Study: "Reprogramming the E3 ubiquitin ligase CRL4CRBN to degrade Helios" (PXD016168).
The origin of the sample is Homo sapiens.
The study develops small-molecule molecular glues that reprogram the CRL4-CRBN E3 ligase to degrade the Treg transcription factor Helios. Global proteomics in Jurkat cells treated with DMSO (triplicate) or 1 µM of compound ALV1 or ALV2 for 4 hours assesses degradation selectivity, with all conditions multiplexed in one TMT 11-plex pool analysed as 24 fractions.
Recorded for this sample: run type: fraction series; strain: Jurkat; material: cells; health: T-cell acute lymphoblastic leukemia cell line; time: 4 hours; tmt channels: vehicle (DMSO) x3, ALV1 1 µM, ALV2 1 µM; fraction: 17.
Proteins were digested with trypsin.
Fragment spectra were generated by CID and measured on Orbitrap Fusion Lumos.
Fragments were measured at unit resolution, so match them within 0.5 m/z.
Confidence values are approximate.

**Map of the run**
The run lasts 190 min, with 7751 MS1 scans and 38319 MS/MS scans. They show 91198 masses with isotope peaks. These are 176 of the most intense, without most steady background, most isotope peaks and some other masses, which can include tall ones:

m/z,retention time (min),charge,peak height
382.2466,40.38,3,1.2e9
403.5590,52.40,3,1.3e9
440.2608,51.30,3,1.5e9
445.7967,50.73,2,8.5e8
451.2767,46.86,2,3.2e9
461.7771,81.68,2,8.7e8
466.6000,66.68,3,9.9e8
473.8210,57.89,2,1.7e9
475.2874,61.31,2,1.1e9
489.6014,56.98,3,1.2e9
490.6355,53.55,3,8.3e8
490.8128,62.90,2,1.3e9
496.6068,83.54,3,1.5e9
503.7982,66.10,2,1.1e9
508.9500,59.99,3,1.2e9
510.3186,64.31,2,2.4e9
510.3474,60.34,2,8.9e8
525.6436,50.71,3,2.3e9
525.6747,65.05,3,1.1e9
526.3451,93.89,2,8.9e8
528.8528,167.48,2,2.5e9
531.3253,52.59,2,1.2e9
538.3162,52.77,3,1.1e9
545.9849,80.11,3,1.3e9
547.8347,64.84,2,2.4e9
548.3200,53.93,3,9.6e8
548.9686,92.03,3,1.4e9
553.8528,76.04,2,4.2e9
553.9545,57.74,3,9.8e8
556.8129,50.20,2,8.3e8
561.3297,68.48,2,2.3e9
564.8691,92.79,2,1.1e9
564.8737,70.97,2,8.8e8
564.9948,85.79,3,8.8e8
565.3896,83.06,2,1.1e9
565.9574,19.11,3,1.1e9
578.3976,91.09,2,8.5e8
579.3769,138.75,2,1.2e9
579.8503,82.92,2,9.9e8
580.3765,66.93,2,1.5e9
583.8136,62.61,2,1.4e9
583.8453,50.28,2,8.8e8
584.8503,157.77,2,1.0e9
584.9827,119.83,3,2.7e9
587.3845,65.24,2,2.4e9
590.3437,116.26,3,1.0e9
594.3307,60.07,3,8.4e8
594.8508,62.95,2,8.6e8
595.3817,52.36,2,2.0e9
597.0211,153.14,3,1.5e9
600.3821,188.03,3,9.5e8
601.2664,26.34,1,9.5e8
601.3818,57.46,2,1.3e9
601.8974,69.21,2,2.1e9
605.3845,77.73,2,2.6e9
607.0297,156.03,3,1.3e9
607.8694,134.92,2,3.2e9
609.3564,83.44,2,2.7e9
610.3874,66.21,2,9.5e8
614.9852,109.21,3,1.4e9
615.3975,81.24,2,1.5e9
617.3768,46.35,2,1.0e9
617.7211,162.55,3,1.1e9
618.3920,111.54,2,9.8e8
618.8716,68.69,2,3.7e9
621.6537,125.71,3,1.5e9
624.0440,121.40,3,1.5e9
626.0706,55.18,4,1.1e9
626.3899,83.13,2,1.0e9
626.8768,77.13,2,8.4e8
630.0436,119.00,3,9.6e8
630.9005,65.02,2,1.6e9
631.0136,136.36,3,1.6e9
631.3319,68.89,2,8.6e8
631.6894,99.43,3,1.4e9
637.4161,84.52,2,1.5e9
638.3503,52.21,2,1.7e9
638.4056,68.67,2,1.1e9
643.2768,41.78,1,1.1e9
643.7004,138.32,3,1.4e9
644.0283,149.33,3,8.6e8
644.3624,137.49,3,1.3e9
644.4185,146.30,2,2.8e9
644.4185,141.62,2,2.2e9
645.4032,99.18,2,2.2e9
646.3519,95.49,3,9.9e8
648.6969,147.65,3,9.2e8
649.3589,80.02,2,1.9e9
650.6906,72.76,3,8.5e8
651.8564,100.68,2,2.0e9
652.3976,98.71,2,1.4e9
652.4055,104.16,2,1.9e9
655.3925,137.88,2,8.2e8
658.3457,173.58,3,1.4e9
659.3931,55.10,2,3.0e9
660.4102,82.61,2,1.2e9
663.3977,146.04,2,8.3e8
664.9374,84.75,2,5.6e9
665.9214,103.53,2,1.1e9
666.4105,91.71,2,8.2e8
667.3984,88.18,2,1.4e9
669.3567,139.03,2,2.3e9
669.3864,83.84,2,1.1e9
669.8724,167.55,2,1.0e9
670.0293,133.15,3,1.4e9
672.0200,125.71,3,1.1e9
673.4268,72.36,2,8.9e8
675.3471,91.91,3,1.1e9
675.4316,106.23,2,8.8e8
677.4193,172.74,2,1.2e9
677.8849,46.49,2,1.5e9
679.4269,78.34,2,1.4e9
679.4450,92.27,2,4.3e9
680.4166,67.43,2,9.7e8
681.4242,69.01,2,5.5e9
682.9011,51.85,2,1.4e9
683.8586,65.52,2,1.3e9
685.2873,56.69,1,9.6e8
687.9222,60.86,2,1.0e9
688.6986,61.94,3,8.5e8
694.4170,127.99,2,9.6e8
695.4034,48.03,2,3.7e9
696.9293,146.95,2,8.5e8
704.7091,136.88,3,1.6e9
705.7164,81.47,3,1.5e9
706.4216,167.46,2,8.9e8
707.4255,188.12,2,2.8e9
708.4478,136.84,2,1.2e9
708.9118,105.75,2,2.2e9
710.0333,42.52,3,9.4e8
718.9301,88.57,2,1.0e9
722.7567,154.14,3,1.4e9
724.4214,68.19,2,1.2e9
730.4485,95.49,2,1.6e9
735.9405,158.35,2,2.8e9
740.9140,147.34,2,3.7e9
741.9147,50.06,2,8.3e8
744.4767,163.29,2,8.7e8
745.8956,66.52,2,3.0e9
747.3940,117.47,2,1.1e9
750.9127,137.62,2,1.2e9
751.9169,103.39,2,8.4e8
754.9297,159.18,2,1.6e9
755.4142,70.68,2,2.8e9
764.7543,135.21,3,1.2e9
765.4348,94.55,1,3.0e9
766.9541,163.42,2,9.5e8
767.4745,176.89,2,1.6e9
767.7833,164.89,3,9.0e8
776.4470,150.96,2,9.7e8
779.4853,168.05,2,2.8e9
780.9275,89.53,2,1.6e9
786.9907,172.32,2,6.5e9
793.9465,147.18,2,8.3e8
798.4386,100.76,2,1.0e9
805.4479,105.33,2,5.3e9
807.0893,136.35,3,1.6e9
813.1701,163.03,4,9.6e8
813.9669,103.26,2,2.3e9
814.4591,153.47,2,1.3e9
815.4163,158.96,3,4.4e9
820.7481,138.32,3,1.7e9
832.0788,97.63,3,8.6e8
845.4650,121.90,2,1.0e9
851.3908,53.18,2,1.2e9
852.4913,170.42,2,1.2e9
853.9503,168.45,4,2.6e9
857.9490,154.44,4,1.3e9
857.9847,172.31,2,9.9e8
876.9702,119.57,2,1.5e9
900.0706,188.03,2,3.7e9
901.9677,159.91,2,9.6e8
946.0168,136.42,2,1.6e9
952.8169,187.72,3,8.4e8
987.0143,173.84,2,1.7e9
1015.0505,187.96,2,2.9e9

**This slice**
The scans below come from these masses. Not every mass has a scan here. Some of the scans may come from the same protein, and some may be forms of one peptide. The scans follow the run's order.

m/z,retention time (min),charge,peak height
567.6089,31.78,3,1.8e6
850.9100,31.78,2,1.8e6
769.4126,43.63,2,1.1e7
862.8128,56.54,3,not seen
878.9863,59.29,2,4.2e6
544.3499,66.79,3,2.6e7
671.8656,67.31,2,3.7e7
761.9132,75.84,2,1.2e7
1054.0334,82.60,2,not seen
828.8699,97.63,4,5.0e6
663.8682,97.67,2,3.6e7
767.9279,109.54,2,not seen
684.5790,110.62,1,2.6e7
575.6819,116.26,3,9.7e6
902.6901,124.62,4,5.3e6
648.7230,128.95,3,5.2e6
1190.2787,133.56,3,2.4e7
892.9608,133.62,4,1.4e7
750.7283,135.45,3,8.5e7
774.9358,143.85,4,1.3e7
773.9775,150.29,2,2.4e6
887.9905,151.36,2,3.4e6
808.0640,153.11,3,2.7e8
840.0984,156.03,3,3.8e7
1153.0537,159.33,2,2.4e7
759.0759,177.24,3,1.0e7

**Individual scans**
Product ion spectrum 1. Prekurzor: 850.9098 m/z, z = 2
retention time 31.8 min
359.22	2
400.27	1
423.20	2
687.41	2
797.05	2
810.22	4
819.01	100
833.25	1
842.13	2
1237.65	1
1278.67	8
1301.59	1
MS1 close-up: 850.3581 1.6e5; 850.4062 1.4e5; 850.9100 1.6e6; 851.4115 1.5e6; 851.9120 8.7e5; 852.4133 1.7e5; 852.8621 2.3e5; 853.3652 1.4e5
Matched peaks: 400.27 (b2) | 423.20 (y3) | 687.41 (b5) | 842.13 (precursor-H2O²⁺) | 1278.67 (b10) | 1301.59 (y11)
Top hit: [+229.1629]-AVTGENNFTDTM[+15.9949]R 90%

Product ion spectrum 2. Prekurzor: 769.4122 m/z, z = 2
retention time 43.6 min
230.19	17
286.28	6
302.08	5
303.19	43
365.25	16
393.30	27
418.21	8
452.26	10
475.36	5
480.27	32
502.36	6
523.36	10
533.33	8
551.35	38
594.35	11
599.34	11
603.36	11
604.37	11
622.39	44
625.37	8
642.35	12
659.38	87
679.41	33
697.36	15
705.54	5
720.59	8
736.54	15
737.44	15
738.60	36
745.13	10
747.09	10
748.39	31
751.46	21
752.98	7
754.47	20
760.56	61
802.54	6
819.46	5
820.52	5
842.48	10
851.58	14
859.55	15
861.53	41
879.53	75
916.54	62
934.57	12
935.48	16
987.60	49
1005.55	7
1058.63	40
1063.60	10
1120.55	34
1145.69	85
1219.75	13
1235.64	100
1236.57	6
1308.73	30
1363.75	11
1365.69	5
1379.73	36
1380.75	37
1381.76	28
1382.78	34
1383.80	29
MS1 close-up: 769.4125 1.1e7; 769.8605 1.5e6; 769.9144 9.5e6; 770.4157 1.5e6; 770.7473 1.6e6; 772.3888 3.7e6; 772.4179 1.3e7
Matched peaks: 302.08 (y3-NH3) | 365.25 (a1) | 393.30 (b1) | 418.21 (y4) | 452.26 (a2) | 475.36 (y5) | 480.27 (b2) | 523.36 (a3) | 533.33 (b3-H2O) | 551.35 (b3) | 594.35 (a4) | 622.39 (b4) | 642.35 (y7-NH3) | 659.38 (y7) | 679.41 (b5) | 748.39 (b6-H2O) | 754.47 (y8-H2O) | 760.56 (precursor-H2O²⁺) | 842.48 (y9-NH3) | 851.58 (a7) | 859.55 (y9) | 861.53 (b7-H2O) | 879.53 (b7) | 916.54 (y10) | 987.60 (y11) | 1058.63 (y12) | 1063.60 (b9) | 1120.55 (b10) | 1145.69 (y13) | 1219.75 (b11) | 1363.75 (b13)
Top hit: [+229.1629]-YSAAGSIPSGVSGR 99%

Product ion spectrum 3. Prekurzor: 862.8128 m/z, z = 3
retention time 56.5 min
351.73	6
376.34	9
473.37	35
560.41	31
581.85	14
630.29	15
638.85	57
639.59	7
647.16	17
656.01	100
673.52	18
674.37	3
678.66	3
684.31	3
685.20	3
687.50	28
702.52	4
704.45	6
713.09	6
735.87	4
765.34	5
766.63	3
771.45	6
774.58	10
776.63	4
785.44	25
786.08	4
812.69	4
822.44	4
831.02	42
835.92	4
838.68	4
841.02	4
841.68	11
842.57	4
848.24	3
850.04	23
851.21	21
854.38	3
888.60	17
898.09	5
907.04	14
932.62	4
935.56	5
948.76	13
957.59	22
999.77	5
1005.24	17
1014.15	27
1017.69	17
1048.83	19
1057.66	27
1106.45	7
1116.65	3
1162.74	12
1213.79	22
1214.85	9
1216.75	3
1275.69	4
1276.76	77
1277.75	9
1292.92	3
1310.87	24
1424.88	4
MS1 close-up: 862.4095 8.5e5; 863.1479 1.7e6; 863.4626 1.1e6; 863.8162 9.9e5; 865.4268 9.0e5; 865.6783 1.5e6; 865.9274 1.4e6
Matched peaks: 351.73 (b2²⁺) | 376.34 (y1) | 473.37 (y2) | 560.41 (y3) | 581.85 (b6²⁺) | 638.85 (b7²⁺) | 647.16 (y10-H2O²⁺) | 656.01 (y10²⁺) | 673.52 (y4) | 674.37 (y4 M+1) | 687.50 (b8²⁺) | 702.52 (b2) | 713.09 (y11²⁺) | 735.87 (b9²⁺) | 774.58 (y5) | 776.63 (b10-H2O²⁺) | 785.44 (b10²⁺) | 841.02 (b11-H2O²⁺) | 850.04 (b11²⁺) | 888.60 (y6) | 898.09 (b12-H2O²⁺) | 907.04 (b12²⁺) | 932.62 (b4) | 948.76 (b13-H2O²⁺) | 957.59 (b13²⁺) | 1005.24 (b14-H2O²⁺) | 1014.15 (b14²⁺) | 1017.69 (y7) | 1048.83 (b15-H2O²⁺) | 1057.66 (b15²⁺) | 1106.45 (b16²⁺) | 1116.65 (y8) | 1162.74 (b6) | 1213.79 (y9) | 1214.85 (y9 M+1) | 1276.76 (b7) | 1277.75 (b7 M+1) | 1310.87 (y10) | 1424.88 (y11)
Top hit: [+229.1629]-K[+229.1629]DTETENPPVENTLSPK[+229.1629] 99%

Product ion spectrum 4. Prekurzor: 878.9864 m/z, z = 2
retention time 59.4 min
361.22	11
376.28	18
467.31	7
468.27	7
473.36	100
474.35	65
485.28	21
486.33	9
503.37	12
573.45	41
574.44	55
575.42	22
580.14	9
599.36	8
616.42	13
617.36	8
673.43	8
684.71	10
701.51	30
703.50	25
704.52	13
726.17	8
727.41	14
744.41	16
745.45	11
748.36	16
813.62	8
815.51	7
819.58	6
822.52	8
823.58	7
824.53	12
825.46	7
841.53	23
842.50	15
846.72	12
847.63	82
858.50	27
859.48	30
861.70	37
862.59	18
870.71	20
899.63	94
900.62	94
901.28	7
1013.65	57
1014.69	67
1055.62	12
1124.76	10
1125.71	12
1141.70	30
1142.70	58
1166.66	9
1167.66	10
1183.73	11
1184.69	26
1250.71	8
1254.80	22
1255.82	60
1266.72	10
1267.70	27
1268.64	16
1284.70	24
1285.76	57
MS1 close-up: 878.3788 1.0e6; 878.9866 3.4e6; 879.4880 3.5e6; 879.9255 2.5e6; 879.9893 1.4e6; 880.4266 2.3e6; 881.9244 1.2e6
Matched peaks: 376.28 (y1) | 473.36 (y2) | 485.28 (b5-H2O) | 503.37 (b5) | 574.44 (y3) | 575.42 (y3 M+1) | 599.36 (b6-NH3) | 616.42 (b6) | 684.71 (y10²⁺) | 703.50 (y4) | 704.52 (y4 M+1) | 727.41 (b7-NH3) | 744.41 (b7) | 841.53 (b8-NH3) | 842.50 (b8-NH3 M+1) | 858.50 (b8) | 899.63 (y6) | 1013.65 (y7) | 1141.70 (y8) | 1166.66 (b11-NH3) | 1183.73 (b11) | 1254.80 (y9) | 1266.72 (b12-H2O) | 1267.70 (b12-NH3) | 1268.64 (b12-NH3 M+1) | 1284.70 (b12)
Top hit: NSSTIIQNPVETPK[+229.1629] 99%

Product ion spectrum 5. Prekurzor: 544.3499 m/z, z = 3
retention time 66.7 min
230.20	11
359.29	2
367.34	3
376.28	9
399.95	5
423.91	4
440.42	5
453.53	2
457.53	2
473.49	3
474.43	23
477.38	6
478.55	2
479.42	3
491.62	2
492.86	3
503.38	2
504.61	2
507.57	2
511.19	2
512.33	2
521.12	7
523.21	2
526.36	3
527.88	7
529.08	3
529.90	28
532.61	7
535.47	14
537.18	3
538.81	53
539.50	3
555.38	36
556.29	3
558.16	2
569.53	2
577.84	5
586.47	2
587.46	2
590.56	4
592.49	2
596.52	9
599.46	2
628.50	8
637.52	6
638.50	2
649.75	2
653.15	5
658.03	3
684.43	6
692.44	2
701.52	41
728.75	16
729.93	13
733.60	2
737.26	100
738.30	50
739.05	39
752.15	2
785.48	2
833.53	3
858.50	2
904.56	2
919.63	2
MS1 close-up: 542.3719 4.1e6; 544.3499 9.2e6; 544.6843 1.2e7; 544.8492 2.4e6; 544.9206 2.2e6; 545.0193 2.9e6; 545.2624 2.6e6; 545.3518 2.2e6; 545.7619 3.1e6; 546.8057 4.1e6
Matched peaks: 376.28 (y1) | 440.42 (b2) | 474.43 (y4²⁺) | 529.90 (y5-H2O²⁺) | 555.38 (b3) | 556.29 (b3 M+1) | 596.52 (y6²⁺) | 628.50 (b7²⁺) | 653.15 (y7²⁺) | 684.43 (b4) | 733.60 (y2)
Top hit: [+229.1629]-PLDETLK[+229.1629]K[+229.1629] 99%

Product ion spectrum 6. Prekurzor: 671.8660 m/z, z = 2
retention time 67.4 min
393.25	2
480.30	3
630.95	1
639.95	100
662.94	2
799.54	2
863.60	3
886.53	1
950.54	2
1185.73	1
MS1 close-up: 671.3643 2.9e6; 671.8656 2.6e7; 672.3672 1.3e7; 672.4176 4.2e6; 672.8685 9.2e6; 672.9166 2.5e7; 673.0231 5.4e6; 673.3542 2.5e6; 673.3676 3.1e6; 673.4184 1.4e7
Matched peaks: 393.25 (b1) | 480.30 (b2) | 863.60 (y5) | 950.54 (y6)
Top hit: [+229.1629]-YSPWGM[+15.9949]K[+229.1629] 90%

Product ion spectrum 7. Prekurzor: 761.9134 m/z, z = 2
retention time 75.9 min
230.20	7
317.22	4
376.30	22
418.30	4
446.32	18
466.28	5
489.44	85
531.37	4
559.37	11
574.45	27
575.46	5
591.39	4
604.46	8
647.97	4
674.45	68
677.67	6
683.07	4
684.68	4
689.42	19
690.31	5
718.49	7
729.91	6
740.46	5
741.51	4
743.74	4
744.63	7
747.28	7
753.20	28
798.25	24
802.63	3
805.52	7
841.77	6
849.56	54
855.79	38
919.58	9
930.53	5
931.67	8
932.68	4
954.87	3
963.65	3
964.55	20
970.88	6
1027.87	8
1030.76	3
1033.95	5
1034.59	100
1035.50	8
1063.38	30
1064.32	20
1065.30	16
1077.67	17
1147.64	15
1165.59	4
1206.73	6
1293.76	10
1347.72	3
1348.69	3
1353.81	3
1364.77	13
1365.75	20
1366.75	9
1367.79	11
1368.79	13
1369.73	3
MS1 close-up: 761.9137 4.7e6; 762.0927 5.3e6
Matched peaks: 317.22 (b1) | 376.30 (y1) | 418.30 (a2) | 446.32 (b2) | 489.44 (y2) | 531.37 (a3) | 559.37 (b3) | 604.46 (y3) | 674.45 (b4) | 718.49 (y4) | 753.20 (precursor-H2O²⁺) | 805.52 (b5) | 849.56 (y5) | 919.58 (b6) | 964.55 (y6) | 1034.59 (b7) | 1035.50 (b7 M+1) | 1077.67 (y7) | 1147.64 (b8) | 1206.73 (y8)
Top hit: [+229.1629]-SEIDMNDIK[+229.1629] 99%

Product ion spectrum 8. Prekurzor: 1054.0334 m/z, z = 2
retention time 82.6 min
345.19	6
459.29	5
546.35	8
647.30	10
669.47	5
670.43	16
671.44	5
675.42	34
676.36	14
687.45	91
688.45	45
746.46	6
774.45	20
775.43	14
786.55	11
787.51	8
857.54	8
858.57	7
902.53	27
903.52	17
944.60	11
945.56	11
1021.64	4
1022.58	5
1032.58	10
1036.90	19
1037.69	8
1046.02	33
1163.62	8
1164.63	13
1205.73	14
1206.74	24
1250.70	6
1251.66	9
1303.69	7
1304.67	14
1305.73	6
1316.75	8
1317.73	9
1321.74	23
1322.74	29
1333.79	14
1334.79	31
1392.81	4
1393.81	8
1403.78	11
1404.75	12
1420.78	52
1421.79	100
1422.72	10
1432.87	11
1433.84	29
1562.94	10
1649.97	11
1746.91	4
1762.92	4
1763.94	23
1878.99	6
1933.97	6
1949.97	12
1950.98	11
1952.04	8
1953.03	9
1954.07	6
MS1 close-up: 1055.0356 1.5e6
Matched peaks: 345.19 (b1) | 459.29 (b2) | 546.35 (b3) | 669.47 (y6-H2O) | 670.43 (y6-NH3) | 671.44 (y6-NH3 M+1) | 675.42 (b4) | 676.36 (b4 M+1) | 687.45 (y6) | 688.45 (y6 M+1) | 746.46 (a5) | 774.45 (b5) | 786.55 (y7) | 857.54 (y8) | 902.53 (b6) | 903.52 (b6 M+1) | 944.60 (y9) | 1021.64 (a7) | 1032.58 (b7-NH3) | 1046.02 (precursor-NH3²⁺) | 1163.62 (b8) | 1205.73 (y11) | 1250.70 (b9) | 1303.69 (b10-H2O) | 1304.67 (b10-NH3) | 1305.73 (b10-NH3 M+1) | 1316.75 (y12-NH3) | 1321.74 (b10) | 1333.79 (y12) | 1392.81 (a11) | 1403.78 (b11-NH3) | 1420.78 (b11) | 1432.87 (y13) | 1762.92 (y16)
Top hit: [+229.1629]-DNSEVQFNSAVPTNLSR 99%

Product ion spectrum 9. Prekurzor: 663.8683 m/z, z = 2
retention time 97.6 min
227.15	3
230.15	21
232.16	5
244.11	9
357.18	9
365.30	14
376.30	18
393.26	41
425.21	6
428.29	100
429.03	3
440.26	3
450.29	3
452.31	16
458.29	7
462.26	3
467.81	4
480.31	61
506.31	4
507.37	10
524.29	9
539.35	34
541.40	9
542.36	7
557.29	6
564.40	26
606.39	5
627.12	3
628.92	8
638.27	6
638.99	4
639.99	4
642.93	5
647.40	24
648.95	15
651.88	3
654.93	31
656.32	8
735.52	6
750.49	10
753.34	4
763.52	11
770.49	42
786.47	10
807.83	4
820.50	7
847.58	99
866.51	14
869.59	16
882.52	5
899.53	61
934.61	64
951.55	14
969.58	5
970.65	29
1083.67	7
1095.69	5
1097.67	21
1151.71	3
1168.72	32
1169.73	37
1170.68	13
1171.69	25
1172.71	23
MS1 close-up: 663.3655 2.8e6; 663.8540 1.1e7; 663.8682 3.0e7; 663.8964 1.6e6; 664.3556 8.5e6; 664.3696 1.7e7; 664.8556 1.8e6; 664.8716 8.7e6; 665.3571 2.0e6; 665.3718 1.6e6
Against scan 6, the neutral mass is about 16.00 Da lighter. The peaks in common include scan 6's b1 and b2. Moved by the same mass: scan 6's y5 to 847.58, y6 to 934.61.
Matched peaks: 365.30 (a1) | 376.30 (y1) | 393.26 (b1) | 452.31 (a2) | 462.26 (b2-H2O) | 467.81 (y6²⁺) | 480.31 (b2) | 507.37 (y2) | 564.40 (y3) | 654.93 (precursor-H2O²⁺) | 735.52 (a4) | 750.49 (y4) | 763.52 (b4) | 820.50 (b5) | 847.58 (y5) | 934.61 (y6) | 951.55 (b6)
Top hit: [+229.1629]-YSPWGMK[+229.1629] 99%

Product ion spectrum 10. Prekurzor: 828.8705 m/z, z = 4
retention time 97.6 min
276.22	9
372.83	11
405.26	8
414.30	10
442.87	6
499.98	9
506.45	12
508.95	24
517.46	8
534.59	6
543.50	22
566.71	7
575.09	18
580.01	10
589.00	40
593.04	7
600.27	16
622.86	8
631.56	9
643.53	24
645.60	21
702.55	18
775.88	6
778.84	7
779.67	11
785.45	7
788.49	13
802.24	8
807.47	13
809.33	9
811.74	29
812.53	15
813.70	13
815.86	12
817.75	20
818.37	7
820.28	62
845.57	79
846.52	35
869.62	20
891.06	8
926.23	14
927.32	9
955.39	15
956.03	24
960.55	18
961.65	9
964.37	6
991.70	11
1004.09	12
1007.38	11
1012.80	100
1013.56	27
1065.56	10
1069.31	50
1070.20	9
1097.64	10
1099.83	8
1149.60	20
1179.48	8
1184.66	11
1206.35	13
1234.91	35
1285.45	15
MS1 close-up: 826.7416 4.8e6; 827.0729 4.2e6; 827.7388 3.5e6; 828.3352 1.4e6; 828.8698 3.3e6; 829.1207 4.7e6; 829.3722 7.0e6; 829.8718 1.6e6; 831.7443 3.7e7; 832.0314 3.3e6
Matched peaks: 276.22 (y2) | 372.83 (b4²⁺) | 405.26 (y3) | 506.45 (b2) | 508.95 (b7²⁺) | 517.46 (y4-NH3) | 534.59 (y4) | 589.00 (b8²⁺) | 593.04 (y10²⁺) | 643.53 (b3) | 645.60 (b9²⁺) | 702.55 (b10²⁺) | 785.45 (b18³⁺) | 788.49 (b12²⁺) | 845.57 (y7 or b5) | 869.62 (y14²⁺) | 891.06 (y23³⁺) | 926.23 (b14²⁺) | 955.39 (y16²⁺) | 960.55 (y8) | 961.65 (y8 M+1) | 991.70 (b15²⁺) | 1012.80 (y17²⁺) | 1069.31 (y18²⁺) | 1097.64 (y9) | 1099.83 (b17-H2O²⁺) | 1184.66 (y10) | 1206.35 (y20²⁺) | 1234.91 (b19²⁺ or y21²⁺) | 1285.45 (y22²⁺)
Top hit: [+229.1629]-LYHTTGNC[+57.0215]INGDDC[+57.0215]MFSHDPLTEETR 99%

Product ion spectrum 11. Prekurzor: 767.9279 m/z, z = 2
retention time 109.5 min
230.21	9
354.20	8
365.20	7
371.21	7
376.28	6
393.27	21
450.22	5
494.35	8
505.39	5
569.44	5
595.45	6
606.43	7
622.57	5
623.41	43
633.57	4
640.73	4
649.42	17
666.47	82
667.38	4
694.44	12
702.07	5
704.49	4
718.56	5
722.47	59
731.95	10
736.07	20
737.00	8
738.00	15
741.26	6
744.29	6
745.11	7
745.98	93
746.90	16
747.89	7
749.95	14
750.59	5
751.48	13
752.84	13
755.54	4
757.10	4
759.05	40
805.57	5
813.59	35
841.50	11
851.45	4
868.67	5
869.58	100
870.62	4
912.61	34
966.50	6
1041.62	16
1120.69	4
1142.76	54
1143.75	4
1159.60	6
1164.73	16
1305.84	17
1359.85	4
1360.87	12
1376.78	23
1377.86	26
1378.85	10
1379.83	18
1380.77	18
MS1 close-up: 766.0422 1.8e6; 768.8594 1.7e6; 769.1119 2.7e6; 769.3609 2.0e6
Matched peaks: 354.20 (y3-NH3) | 365.20 (a1) | 371.21 (y3) | 393.27 (b1) | 494.35 (b2) | 569.44 (y5) | 595.45 (a3) | 623.41 (b3) | 649.42 (y6-NH3) | 666.47 (y6) | 667.38 (y6 M+1) | 694.44 (a4) | 704.49 (b4-H2O) | 722.47 (b4) | 759.05 (precursor-H2O²⁺) | 813.59 (y7) | 841.50 (a5) | 851.45 (b5-H2O) | 869.58 (b5) | 870.62 (b5 M+1) | 912.61 (y8) | 966.50 (b6) | 1041.62 (y9) | 1142.76 (y10) | 1143.75 (y10 M+1) | 1164.73 (b8) | 1360.87 (b10)
Top hit: [+229.1629]-YTEVFPPTPVR 99%

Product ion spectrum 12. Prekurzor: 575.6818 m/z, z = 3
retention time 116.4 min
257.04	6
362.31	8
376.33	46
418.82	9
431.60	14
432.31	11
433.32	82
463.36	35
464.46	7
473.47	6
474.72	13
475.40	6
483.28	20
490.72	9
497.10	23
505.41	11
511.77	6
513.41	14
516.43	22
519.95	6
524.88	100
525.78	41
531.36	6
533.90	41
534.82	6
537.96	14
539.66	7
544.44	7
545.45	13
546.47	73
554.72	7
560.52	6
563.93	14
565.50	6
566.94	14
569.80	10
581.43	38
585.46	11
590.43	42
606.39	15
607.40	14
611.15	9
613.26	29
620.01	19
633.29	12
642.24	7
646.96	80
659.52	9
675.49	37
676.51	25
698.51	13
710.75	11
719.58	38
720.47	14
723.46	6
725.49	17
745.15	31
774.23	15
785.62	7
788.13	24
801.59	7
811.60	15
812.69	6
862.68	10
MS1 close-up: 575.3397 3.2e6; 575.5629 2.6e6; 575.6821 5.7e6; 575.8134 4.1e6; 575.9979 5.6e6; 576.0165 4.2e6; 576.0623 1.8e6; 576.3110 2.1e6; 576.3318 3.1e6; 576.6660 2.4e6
Matched peaks: 362.31 (b4²⁺) | 376.33 (y1) | 418.82 (b5²⁺) | 433.32 (y2) | 483.28 (b6²⁺) | 524.88 (b7-H2O²⁺) | 533.90 (b7²⁺) | 546.47 (y3) | 569.80 (precursor-H2O³⁺) | 581.43 (b8-H2O²⁺) | 590.43 (b8²⁺) | 606.39 (b3-H2O) | 620.01 (y9²⁺) | 646.96 (b9²⁺) | 659.52 (y4) | 675.49 (b10²⁺) | 723.46 (b4)
Top hit: [+229.1629]-Q[+0.9840]QHVIETLIGK[+229.1629] 80%; alternatively [+229.1629]-QQ[+0.9840]HVIETLIGK[+229.1629] 20%
Localization is not certain.

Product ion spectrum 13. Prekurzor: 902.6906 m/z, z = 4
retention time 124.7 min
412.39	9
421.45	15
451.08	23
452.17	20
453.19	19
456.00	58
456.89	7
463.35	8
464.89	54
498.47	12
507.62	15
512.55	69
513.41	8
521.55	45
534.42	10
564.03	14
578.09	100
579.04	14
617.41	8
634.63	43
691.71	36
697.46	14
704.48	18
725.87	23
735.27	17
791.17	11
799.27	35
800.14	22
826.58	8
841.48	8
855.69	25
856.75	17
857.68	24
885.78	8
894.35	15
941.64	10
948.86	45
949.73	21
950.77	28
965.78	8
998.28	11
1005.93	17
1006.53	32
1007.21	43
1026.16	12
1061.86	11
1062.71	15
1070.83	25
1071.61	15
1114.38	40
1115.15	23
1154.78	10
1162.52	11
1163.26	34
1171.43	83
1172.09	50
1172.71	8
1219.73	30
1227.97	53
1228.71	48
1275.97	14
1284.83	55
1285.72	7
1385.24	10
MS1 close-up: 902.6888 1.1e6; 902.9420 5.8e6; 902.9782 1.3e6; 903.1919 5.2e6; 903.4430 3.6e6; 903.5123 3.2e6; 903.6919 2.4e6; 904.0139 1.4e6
Matched peaks: 421.45 (b5²⁺) | 463.35 (y2) | 464.89 (b6²⁺) | 521.55 (b7²⁺) | 534.42 (y3) | 578.09 (b8²⁺) | 617.41 (b3) | 634.63 (b9²⁺) | 691.71 (b10²⁺) | 697.46 (y4) | 704.48 (b4) | 799.27 (b12²⁺ or y11²⁺) | 826.58 (y5) | 841.48 (b5) | 855.69 (y12²⁺) | 885.78 (b14²⁺) | 894.35 (y21³⁺) | 948.86 (y14²⁺) | 1005.93 (y15²⁺) | 1070.83 (y16²⁺) | 1114.38 (y17²⁺) | 1154.78 (b8) | 1171.43 (y18²⁺) | 1227.97 (y19²⁺)
Top hit: [+229.1629]-C[+57.0215]NISHSIILNSEDGEIFNNEEHEYASK[+229.1629] 99%

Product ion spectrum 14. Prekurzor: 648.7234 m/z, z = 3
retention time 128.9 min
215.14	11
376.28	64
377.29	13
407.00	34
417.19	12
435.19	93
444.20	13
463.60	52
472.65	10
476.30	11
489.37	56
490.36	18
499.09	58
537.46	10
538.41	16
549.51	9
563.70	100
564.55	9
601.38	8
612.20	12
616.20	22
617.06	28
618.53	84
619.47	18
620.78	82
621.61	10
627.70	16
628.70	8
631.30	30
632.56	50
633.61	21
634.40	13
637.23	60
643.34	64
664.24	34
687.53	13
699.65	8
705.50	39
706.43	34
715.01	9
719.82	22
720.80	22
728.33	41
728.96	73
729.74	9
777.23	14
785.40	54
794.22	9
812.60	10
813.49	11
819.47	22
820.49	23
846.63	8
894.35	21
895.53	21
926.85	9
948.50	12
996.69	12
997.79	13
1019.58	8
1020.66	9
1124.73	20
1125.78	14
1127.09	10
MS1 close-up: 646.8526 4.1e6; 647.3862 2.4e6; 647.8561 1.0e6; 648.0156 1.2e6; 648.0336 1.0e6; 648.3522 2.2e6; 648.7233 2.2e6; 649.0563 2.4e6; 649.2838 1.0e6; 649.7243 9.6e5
Matched peaks: 376.28 (y1) | 377.29 (y1 M+1) | 407.00 (b5²⁺) | 463.60 (b6²⁺) | 489.37 (y2) | 490.36 (y2 M+1) | 499.09 (b7²⁺) | 563.70 (b8²⁺) | 601.38 (y3-NH3) | 618.53 (y3) | 619.47 (y3 M+1) | 620.78 (b9²⁺) | 664.24 (b10²⁺) | 705.50 (y4) | 728.33 (b11²⁺) | 785.40 (b12²⁺) | 812.60 (b5) | 819.47 (y5) | 948.50 (y6) | 996.69 (b7) | 1019.58 (y7)
Top hit: [+229.1629]-RLEALLAENSELK[+229.1629] 99%

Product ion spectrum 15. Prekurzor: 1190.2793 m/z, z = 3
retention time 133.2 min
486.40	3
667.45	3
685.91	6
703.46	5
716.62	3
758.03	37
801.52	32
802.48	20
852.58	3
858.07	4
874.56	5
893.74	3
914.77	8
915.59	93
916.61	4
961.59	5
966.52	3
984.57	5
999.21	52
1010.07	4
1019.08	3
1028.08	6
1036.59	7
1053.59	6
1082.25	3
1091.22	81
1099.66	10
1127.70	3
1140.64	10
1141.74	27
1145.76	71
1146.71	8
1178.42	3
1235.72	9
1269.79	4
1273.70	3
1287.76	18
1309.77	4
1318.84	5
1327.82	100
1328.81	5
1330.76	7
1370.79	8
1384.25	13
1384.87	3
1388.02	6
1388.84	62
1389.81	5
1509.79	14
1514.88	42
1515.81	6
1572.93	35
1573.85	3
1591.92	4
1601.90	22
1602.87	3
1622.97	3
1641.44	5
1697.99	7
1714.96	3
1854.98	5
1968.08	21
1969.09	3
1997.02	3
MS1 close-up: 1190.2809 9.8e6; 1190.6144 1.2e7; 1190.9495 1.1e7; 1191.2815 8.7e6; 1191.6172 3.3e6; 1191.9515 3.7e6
Matched peaks: 486.40 (y4) | 703.46 (b4) | 716.62 (y6) | 758.03 (y15²⁺) | 801.52 (y16²⁺) | 858.07 (y17²⁺) | 874.56 (y8) | 893.74 (y18²⁺) | 915.59 (b6) | 916.61 (b6 M+1) | 961.59 (y9) | 999.21 (y21²⁺) | 1019.08 (b19-H2O²⁺) | 1028.08 (b19²⁺) | 1082.25 (y23-H2O²⁺) | 1091.22 (y23²⁺) | 1099.66 (b8) | 1127.70 (y11-H2O) | 1141.74 (y24²⁺) | 1145.76 (y11) | 1146.71 (y11 M+1) | 1235.72 (y26²⁺) | 1269.79 (b10-H2O) | 1273.70 (y12) | 1287.76 (b10) | 1318.84 (y28-H2O²⁺) | 1327.82 (y28²⁺) | 1330.76 (y13) | 1370.79 (b11-H2O) | 1384.25 (y29²⁺) | 1388.84 (b11) | 1389.81 (b11 M+1) | 1514.88 (y15) | 1515.81 (y15 M+1) | 1572.93 (b13) | 1573.85 (b13 M+1) | 1591.92 (b31²⁺) | 1601.90 (y16) | 1602.87 (y16 M+1) | 1641.44 (b32²⁺) | 1714.96 (y17) | 1854.98 (b17) | 1968.08 (b18) | 1969.09 (b18 M+1) | 1997.02 (y21)
Top hit: [+229.1629]-SQEEVLPSSTTPSPGGALSPSGQPSSSATEVVLR 99%

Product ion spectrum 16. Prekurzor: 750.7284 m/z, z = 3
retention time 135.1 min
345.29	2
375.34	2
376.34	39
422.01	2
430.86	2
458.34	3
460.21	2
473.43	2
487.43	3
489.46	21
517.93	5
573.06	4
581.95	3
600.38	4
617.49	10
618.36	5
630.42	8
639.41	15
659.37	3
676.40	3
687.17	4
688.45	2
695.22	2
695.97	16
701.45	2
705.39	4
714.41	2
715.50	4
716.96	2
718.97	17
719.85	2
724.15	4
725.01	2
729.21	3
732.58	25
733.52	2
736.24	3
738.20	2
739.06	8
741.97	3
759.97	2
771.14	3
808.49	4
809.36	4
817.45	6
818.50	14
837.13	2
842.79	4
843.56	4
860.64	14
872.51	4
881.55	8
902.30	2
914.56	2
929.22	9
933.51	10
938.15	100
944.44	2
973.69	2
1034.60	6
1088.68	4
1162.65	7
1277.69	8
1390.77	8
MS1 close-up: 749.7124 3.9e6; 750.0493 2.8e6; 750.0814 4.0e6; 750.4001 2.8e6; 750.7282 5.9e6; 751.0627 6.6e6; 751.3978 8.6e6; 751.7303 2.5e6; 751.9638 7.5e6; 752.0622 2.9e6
Matched peaks: 345.29 (b1) | 376.34 (y1) | 430.86 (y5²⁺) | 458.34 (b2) | 487.43 (y6²⁺) | 489.46 (y2) | 517.93 (b7²⁺) | 581.95 (b8²⁺) | 617.49 (y3) | 630.42 (b9-H2O²⁺) | 639.41 (b9²⁺) | 659.37 (y9²⁺) | 695.97 (b10²⁺) | 705.39 (b4) | 715.50 (y4-NH3) | 732.58 (y4) | 733.52 (y4 M+1) | 818.50 (b5) | 860.64 (y5) | 872.51 (b13-H2O²⁺) | 881.55 (b13²⁺) | 929.22 (b14-H2O²⁺) | 933.51 (b6) | 938.15 (b14²⁺) | 973.69 (y6) | 1034.60 (b7) | 1088.68 (y7) | 1162.65 (b8) | 1277.69 (b9) | 1390.77 (b10)
Top hit: [+229.1629]-DLC[+57.0215]SLDTQDLQDQLK[+229.1629] 99%

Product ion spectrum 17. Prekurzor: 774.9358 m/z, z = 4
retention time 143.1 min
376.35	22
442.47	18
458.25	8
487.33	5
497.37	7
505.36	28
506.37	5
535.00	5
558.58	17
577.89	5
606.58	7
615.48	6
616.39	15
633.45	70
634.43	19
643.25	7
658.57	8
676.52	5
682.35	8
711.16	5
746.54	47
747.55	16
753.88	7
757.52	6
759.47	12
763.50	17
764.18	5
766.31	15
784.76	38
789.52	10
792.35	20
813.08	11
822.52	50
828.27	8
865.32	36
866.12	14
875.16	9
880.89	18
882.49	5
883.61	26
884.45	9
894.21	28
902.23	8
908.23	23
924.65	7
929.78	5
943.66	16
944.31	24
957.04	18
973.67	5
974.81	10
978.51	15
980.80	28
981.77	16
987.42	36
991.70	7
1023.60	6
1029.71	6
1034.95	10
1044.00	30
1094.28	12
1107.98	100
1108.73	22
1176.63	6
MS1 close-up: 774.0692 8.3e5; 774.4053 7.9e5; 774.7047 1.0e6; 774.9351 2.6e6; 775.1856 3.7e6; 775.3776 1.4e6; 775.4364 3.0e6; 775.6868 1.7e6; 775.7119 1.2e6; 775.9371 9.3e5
Matched peaks: 376.35 (y1) | 442.47 (y5²⁺) | 458.25 (b2) | 487.33 (y2-H2O) | 505.36 (y2) | 558.58 (b8²⁺) | 606.58 (y8²⁺) | 615.48 (y3-H2O) | 616.39 (y3-NH3) | 633.45 (y3) | 746.54 (y4) | 747.55 (y4 M+1) | 784.76 (b19³⁺) | 792.35 (b12²⁺) | 813.08 (y12-H2O²⁺) | 880.89 (y21³⁺) | 883.61 (y5) | 884.45 (y5 M+1) | 894.21 (b14²⁺) | 908.23 (b22³⁺) | 987.42 (b16²⁺) | 991.70 (y15²⁺) | 1044.00 (b17²⁺) | 1107.98 (b18²⁺)
Top hit: [+229.1629]-PMPPRPPLPNQQFGVSLQHLQEK[+229.1629] 99%

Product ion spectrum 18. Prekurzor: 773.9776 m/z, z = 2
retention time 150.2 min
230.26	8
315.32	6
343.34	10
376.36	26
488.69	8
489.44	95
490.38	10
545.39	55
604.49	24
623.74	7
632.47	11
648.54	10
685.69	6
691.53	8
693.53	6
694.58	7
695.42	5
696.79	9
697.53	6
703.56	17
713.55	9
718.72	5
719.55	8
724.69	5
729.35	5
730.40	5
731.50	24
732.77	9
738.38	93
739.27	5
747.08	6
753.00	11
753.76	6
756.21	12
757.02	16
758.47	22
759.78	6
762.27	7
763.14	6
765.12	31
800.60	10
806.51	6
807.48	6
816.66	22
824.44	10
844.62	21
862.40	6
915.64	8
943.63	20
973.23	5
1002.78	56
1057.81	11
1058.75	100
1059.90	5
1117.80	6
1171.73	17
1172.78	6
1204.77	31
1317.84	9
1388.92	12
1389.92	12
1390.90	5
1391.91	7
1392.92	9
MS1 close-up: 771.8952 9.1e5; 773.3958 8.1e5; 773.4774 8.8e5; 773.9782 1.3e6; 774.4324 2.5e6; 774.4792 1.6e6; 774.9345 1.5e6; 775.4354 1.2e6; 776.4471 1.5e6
Matched peaks: 315.32 (a1) | 343.34 (b1) | 376.36 (y1) | 489.44 (y2) | 490.38 (y2 M+1) | 545.39 (b3) | 604.49 (y3) | 632.47 (b4) | 703.56 (y4) | 713.55 (b5-H2O) | 731.50 (b5) | 765.12 (precursor-H2O²⁺) | 816.66 (y5) | 844.62 (b6) | 943.63 (b7) | 1002.78 (y7) | 1058.75 (b8) | 1059.90 (b8 M+1) | 1117.80 (y8) | 1171.73 (b9) | 1172.78 (b9 M+1) | 1204.77 (y9)
Top hit: [+229.1629]-ISDSVLVDIK[+229.1629] 99%

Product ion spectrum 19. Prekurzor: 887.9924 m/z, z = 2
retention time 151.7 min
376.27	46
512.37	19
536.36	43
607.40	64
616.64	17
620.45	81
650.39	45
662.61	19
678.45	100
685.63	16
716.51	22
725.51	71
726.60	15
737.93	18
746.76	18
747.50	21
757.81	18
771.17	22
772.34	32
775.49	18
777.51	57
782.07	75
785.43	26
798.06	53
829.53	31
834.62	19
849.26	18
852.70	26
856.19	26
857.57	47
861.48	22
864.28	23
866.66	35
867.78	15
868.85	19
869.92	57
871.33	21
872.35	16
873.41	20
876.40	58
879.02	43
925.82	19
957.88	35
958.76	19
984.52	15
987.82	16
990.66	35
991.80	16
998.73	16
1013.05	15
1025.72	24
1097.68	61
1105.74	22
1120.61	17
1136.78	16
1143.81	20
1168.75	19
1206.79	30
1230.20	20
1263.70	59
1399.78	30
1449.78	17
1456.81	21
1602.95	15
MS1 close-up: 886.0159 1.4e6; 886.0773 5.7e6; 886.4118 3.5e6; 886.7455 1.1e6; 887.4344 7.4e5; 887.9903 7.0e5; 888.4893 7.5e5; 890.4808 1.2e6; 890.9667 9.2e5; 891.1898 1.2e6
Matched peaks: 376.27 (y1) | 512.37 (b4) | 536.36 (y2) | 607.40 (y3) | 678.45 (y4) | 725.51 (y11²⁺) | 777.51 (y5) | 782.07 (y12²⁺) | 785.43 (b7) | 879.02 (precursor-H2O²⁺) | 990.66 (y7) | 991.80 (y7 M+1) | 1097.68 (b10) | 1105.74 (y8) | 1168.75 (b11) | 1206.79 (y9) | 1263.70 (y10) | 1399.78 (b13) | 1449.78 (y11)
Top hit: LVIWGTDVNVAAC[+57.0215]K[+229.1629] 99%

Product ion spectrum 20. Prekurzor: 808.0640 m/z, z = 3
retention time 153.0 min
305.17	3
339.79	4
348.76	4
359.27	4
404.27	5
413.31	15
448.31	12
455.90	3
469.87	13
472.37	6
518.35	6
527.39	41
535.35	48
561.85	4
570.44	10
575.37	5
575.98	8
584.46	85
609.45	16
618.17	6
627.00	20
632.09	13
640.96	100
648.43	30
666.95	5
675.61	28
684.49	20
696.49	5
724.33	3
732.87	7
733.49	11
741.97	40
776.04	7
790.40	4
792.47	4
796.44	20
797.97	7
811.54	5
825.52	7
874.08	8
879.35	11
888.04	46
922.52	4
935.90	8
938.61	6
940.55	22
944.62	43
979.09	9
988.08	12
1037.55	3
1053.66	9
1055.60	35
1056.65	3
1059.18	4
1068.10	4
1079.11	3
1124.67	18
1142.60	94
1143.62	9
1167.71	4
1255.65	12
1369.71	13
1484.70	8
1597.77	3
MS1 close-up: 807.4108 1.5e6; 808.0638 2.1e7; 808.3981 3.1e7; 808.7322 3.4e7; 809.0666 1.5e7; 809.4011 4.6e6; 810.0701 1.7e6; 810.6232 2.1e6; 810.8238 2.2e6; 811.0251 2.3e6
Matched peaks: 305.17 (b3²⁺) | 348.76 (b4²⁺) | 359.27 (b1) | 413.31 (b5²⁺) | 448.31 (y3) | 469.87 (b6²⁺) | 472.37 (b2) | 518.35 (y4-NH3) | 527.39 (b7²⁺) | 535.35 (y4) | 584.46 (b8²⁺) | 609.45 (b3) | 632.09 (b9-H2O²⁺) | 640.96 (b9²⁺) | 648.43 (y5) | 675.61 (b10-H2O²⁺) | 684.49 (b10²⁺) | 696.49 (b4) | 741.97 (b11²⁺) | 790.40 (y13-H2O²⁺) | 811.54 (y6) | 825.52 (b5) | 879.35 (b13-H2O²⁺ or b13-NH3²⁺) | 888.04 (b13²⁺) | 922.52 (y7-H2O) | 938.61 (b6) | 940.55 (y7) | 944.62 (b14²⁺) | 979.09 (b15-H2O²⁺) | 988.08 (b15²⁺) | 1037.55 (y8-H2O) | 1053.66 (b7) | 1055.60 (y8) | 1056.65 (y8 M+1) | 1059.18 (b16-H2O²⁺) | 1068.10 (b16²⁺) | 1124.67 (b17²⁺) | 1142.60 (y9) | 1143.62 (y9 M+1) | 1167.71 (b8) | 1255.65 (y10) | 1369.71 (y11) | 1484.70 (y12) | 1597.77 (y13)
Top hit: [+229.1629]-ELHSELDNLSDEYLSC[+57.0215]LR 99%

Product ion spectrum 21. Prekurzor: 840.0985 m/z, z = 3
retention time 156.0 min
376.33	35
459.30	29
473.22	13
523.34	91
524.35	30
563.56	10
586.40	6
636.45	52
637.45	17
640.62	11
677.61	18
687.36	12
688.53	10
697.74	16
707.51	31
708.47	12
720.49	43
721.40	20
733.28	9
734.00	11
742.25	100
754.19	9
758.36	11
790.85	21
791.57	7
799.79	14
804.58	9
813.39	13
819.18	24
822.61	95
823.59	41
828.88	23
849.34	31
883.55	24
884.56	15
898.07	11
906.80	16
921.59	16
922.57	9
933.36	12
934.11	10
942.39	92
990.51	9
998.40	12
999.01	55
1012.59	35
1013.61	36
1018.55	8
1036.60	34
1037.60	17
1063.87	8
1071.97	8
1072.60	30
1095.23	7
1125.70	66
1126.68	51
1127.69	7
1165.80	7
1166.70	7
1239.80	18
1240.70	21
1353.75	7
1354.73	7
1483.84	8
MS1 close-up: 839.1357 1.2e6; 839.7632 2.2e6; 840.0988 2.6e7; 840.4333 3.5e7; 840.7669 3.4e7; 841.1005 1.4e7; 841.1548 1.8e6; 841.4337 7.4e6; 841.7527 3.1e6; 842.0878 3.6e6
Matched peaks: 376.33 (y1) | 523.34 (y2) | 524.35 (y2 M+1) | 563.56 (b7²⁺) | 636.45 (y3) | 637.45 (y3 M+1) | 640.62 (y9²⁺) | 677.61 (b9²⁺) | 697.74 (y10²⁺) | 707.51 (y4) | 708.47 (y4 M+1) | 720.49 (b4) | 721.40 (b4 M+1) | 742.25 (b10²⁺) | 754.19 (y11²⁺) | 799.79 (b11²⁺) | 804.58 (y5-H2O) | 822.61 (y5) | 823.59 (y5 M+1) | 849.34 (b12²⁺) | 883.55 (b5) | 884.56 (b5 M+1) | 906.80 (b13²⁺) | 921.59 (y6) | 922.57 (y6 M+1) | 942.39 (b14²⁺) | 1012.59 (b6) | 1018.55 (y7-H2O) | 1036.60 (y7) | 1037.60 (y7 M+1) | 1063.87 (y16²⁺) | 1071.97 (b16²⁺) | 1125.70 (b7) | 1126.68 (b7 M+1) | 1165.80 (y8) | 1239.80 (b8) | 1353.75 (b9) | 1354.73 (b9 M+1)
Top hit: [+229.1629]-YVEVYEINNEDVDALM[+15.9949]K[+229.1629] 99%

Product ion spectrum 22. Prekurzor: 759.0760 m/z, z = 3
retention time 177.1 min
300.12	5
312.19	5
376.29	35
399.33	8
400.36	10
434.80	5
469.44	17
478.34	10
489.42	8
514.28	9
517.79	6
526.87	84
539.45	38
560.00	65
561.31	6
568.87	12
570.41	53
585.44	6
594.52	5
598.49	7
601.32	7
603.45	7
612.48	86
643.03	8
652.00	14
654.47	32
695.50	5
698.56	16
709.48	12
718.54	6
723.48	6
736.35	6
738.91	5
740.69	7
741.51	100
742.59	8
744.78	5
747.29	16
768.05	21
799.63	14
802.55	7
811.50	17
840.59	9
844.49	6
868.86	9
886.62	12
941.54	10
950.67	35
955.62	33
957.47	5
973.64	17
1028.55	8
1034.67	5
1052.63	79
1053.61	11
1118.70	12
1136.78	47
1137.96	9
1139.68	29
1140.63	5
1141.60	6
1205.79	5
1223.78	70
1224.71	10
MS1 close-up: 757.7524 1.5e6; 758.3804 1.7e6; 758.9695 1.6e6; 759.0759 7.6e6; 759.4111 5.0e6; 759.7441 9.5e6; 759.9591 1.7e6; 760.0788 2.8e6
Matched peaks: 376.29 (y1) | 400.36 (b5²⁺) | 478.34 (y6²⁺) | 526.87 (y7²⁺) | 539.45 (y2) | 560.00 (b8-H2O²⁺) | 568.87 (b8²⁺) | 570.41 (y8²⁺) | 585.44 (b3) | 603.45 (b9-H2O²⁺) | 612.48 (b9²⁺) | 643.03 (y9-H2O²⁺) | 652.00 (y9²⁺ or b10-H2O²⁺) | 654.47 (y3) | 695.50 (y10²⁺) | 698.56 (b4) | 709.48 (b11-H2O²⁺) | 718.54 (b11²⁺) | 723.48 (y4-H2O) | 738.91 (y11²⁺) | 741.51 (y4) | 742.59 (y4 M+1) | 768.05 (b12²⁺) | 799.63 (b5) | 802.55 (b13-H2O²⁺) | 811.50 (b13²⁺) | 840.59 (y5) | 886.62 (b6) | 941.54 (b15-H2O²⁺) | 950.67 (b15²⁺) | 955.62 (y6) | 973.64 (b7) | 1034.67 (y7-H2O) | 1052.63 (y7) | 1053.61 (y7 M+1) | 1118.70 (b8-H2O) | 1136.78 (b8) | 1137.96 (b8 M+1) | 1139.68 (y8) | 1140.63 (y8 M+1) | 1205.79 (b9-H2O) | 1223.78 (b9) | 1224.71 (b9 M+1)
Top hit: [+229.1629]-LLELTSSYSPDVSDYK[+229.1629] 99%

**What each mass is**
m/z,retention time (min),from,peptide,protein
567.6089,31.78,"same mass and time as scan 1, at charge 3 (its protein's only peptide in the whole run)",[+229.1629]-AVTGENNFTDTM[+15.9949]R,FAM193A (rests on one peptide)
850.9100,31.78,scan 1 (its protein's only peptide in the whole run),[+229.1629]-AVTGENNFTDTM[+15.9949]R,FAM193A (rests on one peptide)
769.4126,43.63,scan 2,[+229.1629]-YSAAGSIPSGVSGR,GRSF1
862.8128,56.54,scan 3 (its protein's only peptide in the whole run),[+229.1629]-K[+229.1629]DTETENPPVENTLSPK[+229.1629],TGS1 (rests on one peptide)
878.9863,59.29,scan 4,NSSTIIQNPVETPK[+229.1629],COIL
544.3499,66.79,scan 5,[+229.1629]-PLDETLK[+229.1629]K[+229.1629],ANXA1
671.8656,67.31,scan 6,[+229.1629]-YSPWGM[+15.9949]K[+229.1629],TRAF3IP3
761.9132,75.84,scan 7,[+229.1629]-SEIDMNDIK[+229.1629],ANXA1
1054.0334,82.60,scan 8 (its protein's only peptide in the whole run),[+229.1629]-DNSEVQFNSAVPTNLSR,CDK5RAP1 (rests on one peptide)
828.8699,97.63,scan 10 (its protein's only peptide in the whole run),[+229.1629]-LYHTTGNC[+57.0215]INGDDC[+57.0215]MFSHDPLTEETR,ZC3H4 (rests on one peptide)
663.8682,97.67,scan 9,[+229.1629]-YSPWGMK[+229.1629],TRAF3IP3
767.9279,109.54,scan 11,[+229.1629]-YTEVFPPTPVR,NOL6
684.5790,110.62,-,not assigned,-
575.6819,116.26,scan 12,[+229.1629]-Q[+0.9840]QHVIETLIGK[+229.1629] (site uncertain),CCT5
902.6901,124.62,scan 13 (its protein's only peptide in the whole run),[+229.1629]-C[+57.0215]NISHSIILNSEDGEIFNNEEHEYASK[+229.1629],FBXO25 (rests on one peptide)
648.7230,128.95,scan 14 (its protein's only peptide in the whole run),[+229.1629]-RLEALLAENSELK[+229.1629],ATF6B (rests on one peptide)
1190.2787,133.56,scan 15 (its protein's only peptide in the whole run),[+229.1629]-SQEEVLPSSTTPSPGGALSPSGQPSSSATEVVLR,BIN2 (rests on one peptide)
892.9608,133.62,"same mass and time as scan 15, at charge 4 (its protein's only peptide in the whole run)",[+229.1629]-SQEEVLPSSTTPSPGGALSPSGQPSSSATEVVLR,BIN2 (rests on one peptide)
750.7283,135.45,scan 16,[+229.1629]-DLC[+57.0215]SLDTQDLQDQLK[+229.1629],TRAF3IP3
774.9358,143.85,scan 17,[+229.1629]-PMPPRPPLPNQQFGVSLQHLQEK[+229.1629],ARHGAP1
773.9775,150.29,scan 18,[+229.1629]-ISDSVLVDIK[+229.1629],CCT5
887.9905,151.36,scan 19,LVIWGTDVNVAAC[+57.0215]K[+229.1629],MCM4
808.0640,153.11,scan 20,[+229.1629]-ELHSELDNLSDEYLSC[+57.0215]LR,TRAF3IP3
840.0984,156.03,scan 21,[+229.1629]-YVEVYEINNEDVDALM[+15.9949]K[+229.1629],GRSF1
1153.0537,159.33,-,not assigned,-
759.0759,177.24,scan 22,[+229.1629]-LLELTSSYSPDVSDYK[+229.1629],COIL

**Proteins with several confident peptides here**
- Scans 2 and 21: 2 peptides of G-rich sequence factor 1 (GRSF1, Q12849). These scans cover residues 33-46 and 221-237 of its 480 residues.
- Scans 4 and 22: 2 peptides of Coilin (COIL, P38432). These scans cover residues 445-458 and 481-496 of its 576 residues.
- Scans 5 and 7: 2 peptides of Annexin A1 (ANXA1, P04083). These scans cover residues 91-98 and 304-312 of its 346 residues.
- Scans 6, 9, 16 and 20: 3 peptides of TRAF3-interacting JNK-activating modulator (TRAF3IP3, Q9Y228). These scans cover residues 260-266, 386-400 and 486-503 of its 551 residues.
- Scans 12 and 18: 2 peptides of T-complex protein 1 subunit epsilon (CCT5, P48643). These scans cover residues 151-160 and 503-513 of its 541 residues.